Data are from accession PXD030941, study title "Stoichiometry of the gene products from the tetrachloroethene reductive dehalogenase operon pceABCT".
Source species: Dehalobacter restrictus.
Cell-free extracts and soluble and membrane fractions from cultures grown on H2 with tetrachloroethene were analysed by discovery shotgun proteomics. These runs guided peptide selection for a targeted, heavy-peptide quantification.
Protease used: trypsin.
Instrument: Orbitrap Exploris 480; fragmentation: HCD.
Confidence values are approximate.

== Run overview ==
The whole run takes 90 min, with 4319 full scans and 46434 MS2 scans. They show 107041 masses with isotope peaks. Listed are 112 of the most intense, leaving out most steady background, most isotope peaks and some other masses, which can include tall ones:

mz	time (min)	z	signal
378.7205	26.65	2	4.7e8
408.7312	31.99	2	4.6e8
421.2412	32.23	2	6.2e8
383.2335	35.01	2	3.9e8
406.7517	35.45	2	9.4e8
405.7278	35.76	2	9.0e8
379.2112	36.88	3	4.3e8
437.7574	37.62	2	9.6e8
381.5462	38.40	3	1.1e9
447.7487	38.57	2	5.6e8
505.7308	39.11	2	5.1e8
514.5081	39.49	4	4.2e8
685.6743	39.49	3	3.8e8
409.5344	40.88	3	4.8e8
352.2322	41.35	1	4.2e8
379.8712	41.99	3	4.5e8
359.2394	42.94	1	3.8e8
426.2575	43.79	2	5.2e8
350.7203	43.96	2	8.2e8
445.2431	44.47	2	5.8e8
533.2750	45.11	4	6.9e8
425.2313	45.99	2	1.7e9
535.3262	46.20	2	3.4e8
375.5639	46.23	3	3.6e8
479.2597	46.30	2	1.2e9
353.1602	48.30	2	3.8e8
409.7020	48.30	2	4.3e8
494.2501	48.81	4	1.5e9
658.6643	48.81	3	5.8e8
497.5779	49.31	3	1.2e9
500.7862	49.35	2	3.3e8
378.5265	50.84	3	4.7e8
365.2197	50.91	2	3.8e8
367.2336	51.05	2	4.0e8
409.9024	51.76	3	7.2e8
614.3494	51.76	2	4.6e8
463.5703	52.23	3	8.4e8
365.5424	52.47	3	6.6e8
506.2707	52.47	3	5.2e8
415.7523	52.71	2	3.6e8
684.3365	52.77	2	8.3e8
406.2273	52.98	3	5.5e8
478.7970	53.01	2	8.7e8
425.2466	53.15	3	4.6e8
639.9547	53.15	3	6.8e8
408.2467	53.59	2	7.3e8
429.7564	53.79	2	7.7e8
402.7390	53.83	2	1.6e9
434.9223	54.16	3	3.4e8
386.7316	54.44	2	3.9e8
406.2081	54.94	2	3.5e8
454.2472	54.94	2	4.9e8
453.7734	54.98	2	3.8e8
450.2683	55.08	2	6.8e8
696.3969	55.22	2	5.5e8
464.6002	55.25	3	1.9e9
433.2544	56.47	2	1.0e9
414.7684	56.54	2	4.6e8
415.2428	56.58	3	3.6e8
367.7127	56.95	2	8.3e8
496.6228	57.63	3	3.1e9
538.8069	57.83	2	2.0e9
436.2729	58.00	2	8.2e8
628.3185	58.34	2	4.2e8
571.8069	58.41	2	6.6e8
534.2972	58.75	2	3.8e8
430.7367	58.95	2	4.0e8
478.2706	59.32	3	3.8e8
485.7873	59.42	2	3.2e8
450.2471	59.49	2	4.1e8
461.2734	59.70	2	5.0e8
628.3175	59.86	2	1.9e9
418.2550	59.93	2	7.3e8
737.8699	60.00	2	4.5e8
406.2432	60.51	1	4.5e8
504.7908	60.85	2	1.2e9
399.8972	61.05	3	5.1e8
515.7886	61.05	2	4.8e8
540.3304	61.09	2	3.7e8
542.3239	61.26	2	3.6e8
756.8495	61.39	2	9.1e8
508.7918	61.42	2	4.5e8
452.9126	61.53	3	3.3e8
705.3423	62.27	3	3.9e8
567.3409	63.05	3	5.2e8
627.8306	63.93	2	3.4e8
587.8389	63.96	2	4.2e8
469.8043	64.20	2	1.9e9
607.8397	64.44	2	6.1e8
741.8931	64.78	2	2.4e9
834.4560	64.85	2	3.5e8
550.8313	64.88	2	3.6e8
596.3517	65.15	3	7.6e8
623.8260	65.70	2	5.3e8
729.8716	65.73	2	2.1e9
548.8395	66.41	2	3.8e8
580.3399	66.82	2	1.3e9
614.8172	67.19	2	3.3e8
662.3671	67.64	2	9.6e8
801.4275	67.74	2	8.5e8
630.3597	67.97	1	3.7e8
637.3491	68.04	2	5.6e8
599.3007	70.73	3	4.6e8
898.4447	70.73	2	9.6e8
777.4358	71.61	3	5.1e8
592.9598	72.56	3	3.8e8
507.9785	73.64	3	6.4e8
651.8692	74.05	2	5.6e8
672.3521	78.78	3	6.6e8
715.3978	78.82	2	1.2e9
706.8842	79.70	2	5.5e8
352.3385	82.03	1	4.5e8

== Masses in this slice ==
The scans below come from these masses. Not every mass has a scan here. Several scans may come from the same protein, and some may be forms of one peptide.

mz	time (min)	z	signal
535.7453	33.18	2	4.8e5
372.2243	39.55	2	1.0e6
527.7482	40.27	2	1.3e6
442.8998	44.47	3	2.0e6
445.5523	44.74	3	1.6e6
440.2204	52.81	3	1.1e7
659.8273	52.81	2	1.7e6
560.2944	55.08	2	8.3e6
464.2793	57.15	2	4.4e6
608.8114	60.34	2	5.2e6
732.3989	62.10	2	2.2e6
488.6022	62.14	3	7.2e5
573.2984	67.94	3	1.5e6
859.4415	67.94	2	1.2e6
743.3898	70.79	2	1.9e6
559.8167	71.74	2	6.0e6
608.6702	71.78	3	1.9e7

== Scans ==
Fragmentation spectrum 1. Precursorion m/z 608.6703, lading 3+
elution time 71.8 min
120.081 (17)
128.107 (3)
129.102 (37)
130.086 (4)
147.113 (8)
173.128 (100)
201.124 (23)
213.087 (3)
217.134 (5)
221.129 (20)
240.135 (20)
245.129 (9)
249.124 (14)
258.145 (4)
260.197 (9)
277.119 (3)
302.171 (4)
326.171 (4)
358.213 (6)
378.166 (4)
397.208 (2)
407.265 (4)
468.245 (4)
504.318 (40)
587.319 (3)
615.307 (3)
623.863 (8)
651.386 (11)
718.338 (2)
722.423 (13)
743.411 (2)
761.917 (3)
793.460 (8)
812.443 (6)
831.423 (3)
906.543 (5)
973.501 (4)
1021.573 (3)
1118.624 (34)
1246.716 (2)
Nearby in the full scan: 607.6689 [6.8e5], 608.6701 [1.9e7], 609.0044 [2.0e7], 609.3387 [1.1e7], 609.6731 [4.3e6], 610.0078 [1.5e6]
Top hit: SLTFEKPDLAAFPFLK (confidence 99%)
Source protein: 1-deoxy-D-xylulose 5-phosphate reductoisomerase (dxr, A0A857DHU8)
Ions assigned:
- a2, 173.128
- y4, 504.318
- y1-H2O, 129.102
- y10, 1118.624
- b2, 201.124
- internal-EK-H2O, 240.135
- internal-TF-CO, 221.129
- imm F, 120.081
- internal-TF, 249.124
- y6, 722.423
- y5, 651.386
- internal-FP, 245.129
- y2, 260.197
- y7, 793.460
- y1, 147.113
- y11++, 623.863
- internal-PFL, 358.213
- y14++, 812.443
- internal-FP-CO, 217.134
- y8, 906.543
- internal-TFE, 378.166
- internal-PDL, 326.171
- internal-EK, 258.145
- y1-NH3, 130.086
- b3, 302.171
- y3, 407.265
- internal-PDLAA, 468.245
- y9, 1021.573
- y13++, 761.917
- internal-FE, 277.119
- internal-PD, 213.087
- y11, 1246.716
- internal-PDLA, 397.208

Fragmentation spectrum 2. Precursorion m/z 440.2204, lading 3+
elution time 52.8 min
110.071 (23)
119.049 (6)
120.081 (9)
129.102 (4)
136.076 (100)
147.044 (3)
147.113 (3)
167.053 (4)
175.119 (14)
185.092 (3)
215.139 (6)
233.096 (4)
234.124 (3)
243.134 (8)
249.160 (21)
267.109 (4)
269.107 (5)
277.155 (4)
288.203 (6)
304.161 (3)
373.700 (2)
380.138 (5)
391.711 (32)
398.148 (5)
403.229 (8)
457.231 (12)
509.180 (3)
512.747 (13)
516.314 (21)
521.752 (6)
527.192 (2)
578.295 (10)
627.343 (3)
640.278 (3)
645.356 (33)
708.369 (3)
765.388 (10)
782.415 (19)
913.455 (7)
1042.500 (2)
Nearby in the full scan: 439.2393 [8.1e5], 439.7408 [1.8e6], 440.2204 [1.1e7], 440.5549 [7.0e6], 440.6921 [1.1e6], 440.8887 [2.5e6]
Top hit: YLEMHELVER (confidence 99%)
Source protein: 1-deoxy-D-xylulose 5-phosphate reductoisomerase (dxr, A0A857DHU8)
Ions assigned:
- imm Y, 136.076
- y5, 645.356
- y6++, 391.711
- imm H, 110.071
- y4, 516.314
- a2, 249.160
- y6, 782.415
- y1, 175.119
- y8-H2O++, 512.747
- y7++, 457.231
- y6-NH3, 765.388
- y9++, 578.295
- internal-LE, 243.134
- y3, 403.229
- y7, 913.455
- y8++, 521.752
- internal-LE-CO, 215.139
- internal-EMH, 398.148
- internal-MH, 269.107
- internal-EMH-H2O, 380.138
- b2, 277.155
- internal-HE, 267.109
- y5-H2O, 627.343
- y2, 304.161
- internal-EMHE, 527.192
- y8, 1042.500

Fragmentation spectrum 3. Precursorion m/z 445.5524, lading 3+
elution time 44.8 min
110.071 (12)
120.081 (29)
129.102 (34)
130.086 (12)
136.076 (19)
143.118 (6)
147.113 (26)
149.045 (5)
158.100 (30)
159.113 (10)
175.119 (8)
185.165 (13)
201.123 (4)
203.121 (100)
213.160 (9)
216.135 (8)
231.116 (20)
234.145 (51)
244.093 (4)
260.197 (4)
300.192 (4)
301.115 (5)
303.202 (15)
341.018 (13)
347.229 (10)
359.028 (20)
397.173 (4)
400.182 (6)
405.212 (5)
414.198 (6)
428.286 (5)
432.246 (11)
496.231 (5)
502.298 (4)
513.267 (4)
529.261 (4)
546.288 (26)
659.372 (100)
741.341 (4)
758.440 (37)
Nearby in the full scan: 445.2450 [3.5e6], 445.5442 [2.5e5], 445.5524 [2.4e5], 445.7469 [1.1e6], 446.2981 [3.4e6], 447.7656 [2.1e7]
Top hit: YLEM[Oxidation]HELVER (confidence 50%)
Source protein: 1-deoxy-D-xylulose 5-phosphate reductoisomerase (dxr, A0A857DHU8), if the peptide is right
Ions assigned:
- imm Y, 136.076
- imm H, 110.071
- y1, 175.119

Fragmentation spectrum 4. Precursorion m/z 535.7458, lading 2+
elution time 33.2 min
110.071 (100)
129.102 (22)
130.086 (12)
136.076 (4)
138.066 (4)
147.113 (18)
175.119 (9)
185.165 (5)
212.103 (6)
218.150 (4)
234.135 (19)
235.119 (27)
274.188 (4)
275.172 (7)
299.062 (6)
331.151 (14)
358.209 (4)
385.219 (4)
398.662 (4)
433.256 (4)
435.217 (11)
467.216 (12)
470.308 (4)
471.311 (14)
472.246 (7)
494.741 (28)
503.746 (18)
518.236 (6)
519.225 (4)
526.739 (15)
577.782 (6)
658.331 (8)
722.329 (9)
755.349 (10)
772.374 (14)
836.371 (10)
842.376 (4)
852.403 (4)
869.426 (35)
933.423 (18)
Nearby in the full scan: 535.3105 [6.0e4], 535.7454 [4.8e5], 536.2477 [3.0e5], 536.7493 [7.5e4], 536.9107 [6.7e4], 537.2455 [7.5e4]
Top hit: HPNWNM[Oxidation]GAK (confidence 99%)
Source protein: 1-deoxy-D-xylulose 5-phosphate reductoisomerase (dxr, A0A857DHU8)
Ions assigned:
- imm H, 110.071
- y8-CH4SO, 869.426
- b2, 235.119
- y1-H2O, 129.102
- y8, 933.423
- precursor-CH4SO++, 503.746
- y1, 147.113
- precursor-H2O++, 526.739
- b3-H2O, 331.151
- y7-CH4SO, 772.374
- y8++, 467.216
- y1-NH3, 130.086
- y8-CH4SO++, 435.217
- y7, 836.371
- y6, 722.329
- y6-CH4SO, 658.331
- y3, 275.172
- internal-PN, 212.103
- y4-CH4SO, 358.209
- y5-NH3, 519.225
- y2, 218.150
- b6++, 398.662

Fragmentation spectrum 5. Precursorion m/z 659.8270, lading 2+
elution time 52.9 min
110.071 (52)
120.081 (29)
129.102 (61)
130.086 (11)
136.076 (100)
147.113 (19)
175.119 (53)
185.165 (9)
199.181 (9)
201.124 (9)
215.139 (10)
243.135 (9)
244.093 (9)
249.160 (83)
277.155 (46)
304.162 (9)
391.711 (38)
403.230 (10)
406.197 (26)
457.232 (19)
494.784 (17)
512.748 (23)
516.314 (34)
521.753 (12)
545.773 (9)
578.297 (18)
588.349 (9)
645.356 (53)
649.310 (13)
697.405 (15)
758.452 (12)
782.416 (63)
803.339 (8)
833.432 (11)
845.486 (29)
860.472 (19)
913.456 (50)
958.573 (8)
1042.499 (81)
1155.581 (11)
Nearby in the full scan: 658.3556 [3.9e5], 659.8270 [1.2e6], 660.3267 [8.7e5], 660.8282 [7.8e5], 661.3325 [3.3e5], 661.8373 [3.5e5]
The same neutral mass as scan 2, at another charge and at about the same time. Shared peaks include scan 2's y5, y6, y6++, y7, y7++, y8, y8++ and y9++.
Top hit: YLEMHELVER (confidence 99%)
Source protein: 1-deoxy-D-xylulose 5-phosphate reductoisomerase (dxr, A0A857DHU8)
Ions assigned:
- imm Y, 136.076
- a2, 249.160
- y8, 1042.499
- y6, 782.416
- y1, 175.119
- y5, 645.356
- imm H, 110.071
- y7, 913.456
- b2, 277.155
- y6++, 391.711
- y4, 516.314
- b3, 406.197
- y8-H2O++, 512.748
- y7++, 457.232
- y9++, 578.297
- y8++, 521.753
- y9, 1155.581
- y3, 403.230
- internal-LE-CO, 215.139
- internal-LE, 243.135
- y2, 304.162
- b6, 803.339

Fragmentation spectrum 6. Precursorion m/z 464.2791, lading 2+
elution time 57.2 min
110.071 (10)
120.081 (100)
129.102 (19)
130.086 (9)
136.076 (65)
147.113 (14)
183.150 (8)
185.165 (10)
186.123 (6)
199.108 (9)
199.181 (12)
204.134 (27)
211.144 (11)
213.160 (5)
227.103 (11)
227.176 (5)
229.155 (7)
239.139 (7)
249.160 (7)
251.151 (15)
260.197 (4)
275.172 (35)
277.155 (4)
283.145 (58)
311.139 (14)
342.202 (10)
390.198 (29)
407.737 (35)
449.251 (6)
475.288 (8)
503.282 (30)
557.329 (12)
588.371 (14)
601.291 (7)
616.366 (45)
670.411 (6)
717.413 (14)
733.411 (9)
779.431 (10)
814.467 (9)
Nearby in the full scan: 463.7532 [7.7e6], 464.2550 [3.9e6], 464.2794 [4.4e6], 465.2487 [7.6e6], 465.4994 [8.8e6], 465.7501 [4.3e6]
Top hit: LPELSLAGK (confidence 99%)
Source protein: 1-deoxy-D-xylulose 5-phosphate reductoisomerase (dxr, A0A857DHU8)
Ions assigned:
- y8++, 407.737
- y3, 275.172
- y2, 204.134
- y1-H2O, 129.102
- y7, 717.413
- y6, 588.371
- y1, 147.113
- b2, 211.144
- y1-NH3, 130.086
- y8, 814.467
- a2, 183.150
- y5, 475.288
- y2-H2O, 186.123
Likely also present: FYIIDAGK, charge 2, m/z 463.75; its peaks: b2 311.139, y4 390.198, y5 503.282, y6 616.366, y7 779.431

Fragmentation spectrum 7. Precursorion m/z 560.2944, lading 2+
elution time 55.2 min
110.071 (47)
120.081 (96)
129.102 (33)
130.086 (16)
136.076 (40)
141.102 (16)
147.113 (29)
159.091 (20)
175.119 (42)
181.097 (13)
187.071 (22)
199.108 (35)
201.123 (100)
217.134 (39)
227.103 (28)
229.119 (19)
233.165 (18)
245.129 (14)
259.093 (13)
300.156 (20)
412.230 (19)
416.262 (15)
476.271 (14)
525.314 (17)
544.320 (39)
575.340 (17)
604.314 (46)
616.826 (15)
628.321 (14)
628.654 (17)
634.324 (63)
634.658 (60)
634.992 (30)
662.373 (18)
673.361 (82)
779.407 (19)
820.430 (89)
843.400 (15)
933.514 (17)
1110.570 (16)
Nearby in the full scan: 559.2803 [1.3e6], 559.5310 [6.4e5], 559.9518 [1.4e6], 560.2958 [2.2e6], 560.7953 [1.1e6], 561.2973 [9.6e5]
Top hit: ADLFEQQIR (confidence 99%)
Source protein: 1-deoxy-D-xylulose 5-phosphate reductoisomerase (dxr, A0A857DHU8)
Ions assigned:
- imm F, 120.081
- y6, 820.430
- y5, 673.361
- y1, 175.119
- y4, 544.320
- b2, 187.071
- b3, 300.156
- y7, 933.514
- y3, 416.262

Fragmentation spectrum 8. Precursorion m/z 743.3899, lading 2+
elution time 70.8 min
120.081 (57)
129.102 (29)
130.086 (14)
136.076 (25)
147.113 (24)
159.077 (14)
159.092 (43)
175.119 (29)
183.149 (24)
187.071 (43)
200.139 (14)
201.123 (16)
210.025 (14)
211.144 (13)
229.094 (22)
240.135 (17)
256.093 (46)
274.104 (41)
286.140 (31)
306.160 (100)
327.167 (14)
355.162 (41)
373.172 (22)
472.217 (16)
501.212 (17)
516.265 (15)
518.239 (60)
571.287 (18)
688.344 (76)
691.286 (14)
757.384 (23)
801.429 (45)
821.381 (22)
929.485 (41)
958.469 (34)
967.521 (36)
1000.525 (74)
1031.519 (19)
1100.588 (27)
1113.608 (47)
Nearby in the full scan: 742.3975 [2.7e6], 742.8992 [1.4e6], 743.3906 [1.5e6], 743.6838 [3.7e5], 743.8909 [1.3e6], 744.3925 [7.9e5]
Top hit: DGTVLAQLGIPDMR (confidence 99%)
Source protein: 1-deoxy-D-xylulose 5-phosphate reductoisomerase (dxr, A0A857DHU8)
Ions assigned:
- y2, 306.160
- y6, 688.344
- y9, 1000.525
- y4, 518.239
- y10, 1113.608
- b3-H2O, 256.093
- y7, 801.429
- b4-H2O, 355.162
- y8, 929.485
- b3, 274.104
- y1, 175.119
- internal-IP-CO, 183.149
- b4, 373.172
- y4-NH3, 501.212
- internal-TV, 201.123
- internal-GT, 159.077
- internal-IP, 211.144

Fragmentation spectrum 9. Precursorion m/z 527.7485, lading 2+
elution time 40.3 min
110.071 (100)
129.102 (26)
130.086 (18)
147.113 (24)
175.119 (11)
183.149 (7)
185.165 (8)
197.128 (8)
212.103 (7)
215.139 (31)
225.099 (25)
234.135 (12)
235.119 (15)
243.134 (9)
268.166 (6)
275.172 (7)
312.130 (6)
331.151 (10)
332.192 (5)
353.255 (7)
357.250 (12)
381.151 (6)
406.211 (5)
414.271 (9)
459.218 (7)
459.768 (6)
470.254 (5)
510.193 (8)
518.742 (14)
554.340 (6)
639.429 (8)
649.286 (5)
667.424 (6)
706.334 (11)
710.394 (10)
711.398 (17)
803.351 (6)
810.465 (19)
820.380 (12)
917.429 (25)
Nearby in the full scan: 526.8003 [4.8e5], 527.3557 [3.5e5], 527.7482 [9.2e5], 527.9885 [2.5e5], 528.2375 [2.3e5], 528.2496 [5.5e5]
Compared with scan 4, this peptide measures about 15.99 Da lighter. Recurring here: scan 4's b2, y1 and y3. Shifted by that mass, divided by the ion's charge: that scan's y6 to 706.334, y7 to 820.380, y8 to 917.429, y8++ to 459.218.
Top hit: HPNWNMGAK (confidence 99%)
Source protein: 1-deoxy-D-xylulose 5-phosphate reductoisomerase (dxr, A0A857DHU8)
Ions assigned:
- imm H, 110.071
- y1-H2O, 129.102
- y8, 917.429
- y1, 147.113
- y1-NH3, 130.086
- b2, 235.119
- precursor-H2O++, 518.742
- y7, 820.380
- y6, 706.334
- b3-H2O, 331.151
- internal-PN, 212.103
- y8++, 459.218
- y3, 275.172
- y7-NH3, 803.351
- b5, 649.286
- y4, 406.211

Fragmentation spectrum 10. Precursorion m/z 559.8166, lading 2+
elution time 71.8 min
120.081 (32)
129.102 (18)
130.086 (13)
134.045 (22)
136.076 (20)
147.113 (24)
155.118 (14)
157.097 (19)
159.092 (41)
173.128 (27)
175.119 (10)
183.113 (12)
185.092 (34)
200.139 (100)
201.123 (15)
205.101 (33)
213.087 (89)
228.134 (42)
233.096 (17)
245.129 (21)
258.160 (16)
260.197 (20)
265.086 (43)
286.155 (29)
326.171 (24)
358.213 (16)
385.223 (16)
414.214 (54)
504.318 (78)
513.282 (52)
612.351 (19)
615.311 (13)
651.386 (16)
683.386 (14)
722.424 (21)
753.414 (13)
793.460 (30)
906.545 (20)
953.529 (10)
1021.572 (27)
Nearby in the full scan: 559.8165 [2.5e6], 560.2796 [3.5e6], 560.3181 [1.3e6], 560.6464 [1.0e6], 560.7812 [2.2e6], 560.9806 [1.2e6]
Compared with scan 1, this peptide measures about 705.37 Da lighter. Recurring here: scan 1's y1, y2, y4, y5, y6, y7, y8 and y9.
Top hit: PDLAAFPFLK (confidence 99%)
Source protein: 1-deoxy-D-xylulose 5-phosphate reductoisomerase (dxr, A0A857DHU8)
Ions assigned:
- b2, 213.087
- y4, 504.318
- a2, 185.092
- imm F, 120.081
- y7, 793.460
- y9, 1021.572
- b3, 326.171
- y1, 147.113
- y6, 722.424
- y8, 906.545
- y2, 260.197
- y1-H2O, 129.102
- y5, 651.386
- internal-PFL, 358.213
- y1-NH3, 130.086
- b6, 615.311

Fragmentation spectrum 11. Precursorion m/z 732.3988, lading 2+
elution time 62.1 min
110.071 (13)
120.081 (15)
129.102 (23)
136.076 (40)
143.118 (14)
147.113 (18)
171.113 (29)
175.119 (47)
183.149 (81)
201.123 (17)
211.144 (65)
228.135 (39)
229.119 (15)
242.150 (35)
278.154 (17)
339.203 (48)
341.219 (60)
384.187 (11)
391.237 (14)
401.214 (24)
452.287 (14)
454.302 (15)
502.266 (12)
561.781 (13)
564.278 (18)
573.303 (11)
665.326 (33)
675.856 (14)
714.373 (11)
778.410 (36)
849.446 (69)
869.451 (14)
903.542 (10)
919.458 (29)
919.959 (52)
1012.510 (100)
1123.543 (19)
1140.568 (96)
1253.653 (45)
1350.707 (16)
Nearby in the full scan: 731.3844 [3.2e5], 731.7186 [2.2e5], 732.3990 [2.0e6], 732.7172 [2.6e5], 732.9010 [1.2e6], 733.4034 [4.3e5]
Top hit: IPIQYALTYPER (confidence 99%)
Source protein: 1-deoxy-D-xylulose 5-phosphate reductoisomerase (dxr, A0A857DHU8)
Ions assigned:
- y8, 1012.510
- y9, 1140.568
- a2, 183.149
- y7, 849.446
- b2, 211.144
- internal-PIQ, 339.203
- y1, 175.119
- y10, 1253.653
- imm Y, 136.076
- y6, 778.410
- internal-IQ, 242.150
- y5, 665.326
- y3, 401.214
- y9-NH3, 1123.543
- y4, 564.278
- y11, 1350.707
- b4, 452.287
- y11++, 675.856
- y9-H2O++, 561.781
- internal-PIQY, 502.266
- y3-NH3, 384.187
- internal-PIQYA, 573.303

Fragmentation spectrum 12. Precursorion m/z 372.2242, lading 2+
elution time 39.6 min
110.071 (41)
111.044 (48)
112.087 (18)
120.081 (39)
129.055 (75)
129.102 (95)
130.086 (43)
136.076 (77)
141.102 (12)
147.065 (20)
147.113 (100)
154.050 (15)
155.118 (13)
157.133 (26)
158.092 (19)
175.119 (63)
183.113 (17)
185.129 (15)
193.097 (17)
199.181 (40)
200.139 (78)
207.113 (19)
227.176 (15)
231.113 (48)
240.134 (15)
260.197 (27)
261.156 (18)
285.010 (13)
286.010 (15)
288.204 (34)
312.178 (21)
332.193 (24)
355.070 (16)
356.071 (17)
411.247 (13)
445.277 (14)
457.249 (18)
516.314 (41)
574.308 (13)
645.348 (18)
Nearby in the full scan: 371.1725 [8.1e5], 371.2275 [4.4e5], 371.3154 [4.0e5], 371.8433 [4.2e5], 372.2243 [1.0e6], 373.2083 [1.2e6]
Top hit: NIALANK (confidence 90%)
Source protein: 1-deoxy-D-xylulose 5-phosphate reductoisomerase (dxr, A0A857DHU8)
Ions assigned:
- y1, 147.113
- y1-H2O, 129.102
- a2, 200.139
- y1-NH3, 130.086
- y5, 516.314
- y3, 332.193
- y2, 261.156
- y4, 445.277

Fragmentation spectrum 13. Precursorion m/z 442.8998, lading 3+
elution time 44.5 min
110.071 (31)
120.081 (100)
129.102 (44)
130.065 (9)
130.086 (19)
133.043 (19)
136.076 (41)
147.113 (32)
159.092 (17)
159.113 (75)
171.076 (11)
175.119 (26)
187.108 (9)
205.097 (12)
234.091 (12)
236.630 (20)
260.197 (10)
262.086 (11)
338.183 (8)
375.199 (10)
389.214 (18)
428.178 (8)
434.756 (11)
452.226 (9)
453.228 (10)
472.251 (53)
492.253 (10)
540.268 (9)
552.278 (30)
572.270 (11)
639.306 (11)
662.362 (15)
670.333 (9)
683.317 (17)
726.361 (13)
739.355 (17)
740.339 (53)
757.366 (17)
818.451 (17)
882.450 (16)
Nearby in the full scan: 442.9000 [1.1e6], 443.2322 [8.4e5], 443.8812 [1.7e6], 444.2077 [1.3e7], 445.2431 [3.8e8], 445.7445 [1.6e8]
Top hit: TC[Carbamidomethyl]QAHQVLEIK (confidence 65%)
Source protein: 1-deoxy-D-xylulose 5-phosphate reductoisomerase (dxr, A0A857DHU8), if the peptide is right
Ions assigned:
- y1-H2O, 129.102
- y1, 147.113
- imm H, 110.071
- imm C(cam), 133.043
- y1-NH3, 130.086
- a2, 234.091
- b2, 262.086
- y2, 260.197

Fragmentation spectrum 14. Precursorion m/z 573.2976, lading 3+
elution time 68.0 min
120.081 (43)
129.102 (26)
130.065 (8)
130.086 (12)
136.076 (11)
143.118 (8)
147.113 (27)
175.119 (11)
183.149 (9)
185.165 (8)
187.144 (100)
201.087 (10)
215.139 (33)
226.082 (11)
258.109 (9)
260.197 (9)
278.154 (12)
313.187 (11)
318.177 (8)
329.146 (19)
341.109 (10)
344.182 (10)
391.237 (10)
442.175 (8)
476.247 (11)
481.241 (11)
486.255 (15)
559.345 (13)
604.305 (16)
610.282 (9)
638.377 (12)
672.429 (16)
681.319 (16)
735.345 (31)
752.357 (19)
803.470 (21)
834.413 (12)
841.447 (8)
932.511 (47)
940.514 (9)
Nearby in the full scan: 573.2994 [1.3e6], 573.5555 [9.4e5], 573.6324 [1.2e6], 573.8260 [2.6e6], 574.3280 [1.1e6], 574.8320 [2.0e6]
Top hit: ETLVAAGELVMQTAER (confidence 90%)
Source protein: 1-deoxy-D-xylulose 5-phosphate reductoisomerase (dxr, A0A857DHU8)
Ions assigned:
- y6, 735.345
- y5, 604.305
- y7, 834.413
- y1, 175.119
- y4, 476.247
- b3, 344.182
Likely also present: TLEMLAEVIK, charge 2, m/z 573.83; its peaks: y1 147.113, b2 215.139, y2 260.197, y5 559.345, y6 672.429, y7 803.470, y8 932.511

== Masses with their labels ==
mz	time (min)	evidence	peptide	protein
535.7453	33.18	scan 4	HPNWNM[Oxidation]GAK	dxr
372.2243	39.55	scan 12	NIALANK	dxr
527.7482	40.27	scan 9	HPNWNMGAK	dxr
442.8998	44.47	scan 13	TC[Carbamidomethyl]QAHQVLEIK (uncertain)	dxr, if the peptide is right
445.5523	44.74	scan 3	YLEM[Oxidation]HELVER (uncertain)	dxr, if the peptide is right
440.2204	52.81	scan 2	YLEMHELVER	dxr
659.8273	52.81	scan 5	YLEMHELVER	dxr
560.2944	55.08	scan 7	ADLFEQQIR	dxr
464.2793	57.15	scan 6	LPELSLAGK	dxr
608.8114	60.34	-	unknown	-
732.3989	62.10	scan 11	IPIQYALTYPER	dxr
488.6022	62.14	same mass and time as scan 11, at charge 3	IPIQYALTYPER	dxr
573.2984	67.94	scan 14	ETLVAAGELVMQTAER	dxr
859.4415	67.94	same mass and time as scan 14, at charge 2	ETLVAAGELVMQTAER	dxr
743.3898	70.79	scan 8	DGTVLAQLGIPDMR	dxr
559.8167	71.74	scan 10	PDLAAFPFLK	dxr
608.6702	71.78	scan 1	SLTFEKPDLAAFPFLK	dxr

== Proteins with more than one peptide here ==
- Scans 1, 2, 4, 5, 6, 7, 8, 9, 10, 11, 12 and 14: 10 peptides of 1-deoxy-D-xylulose 5-phosphate reductoisomerase (dxr, A0A857DHU8). These scans cover residues 39-47, 117-139, 196-204, 251-276, 281-305 and 339-348 of its 382 residues. Scans 3 and 13 may belong here too.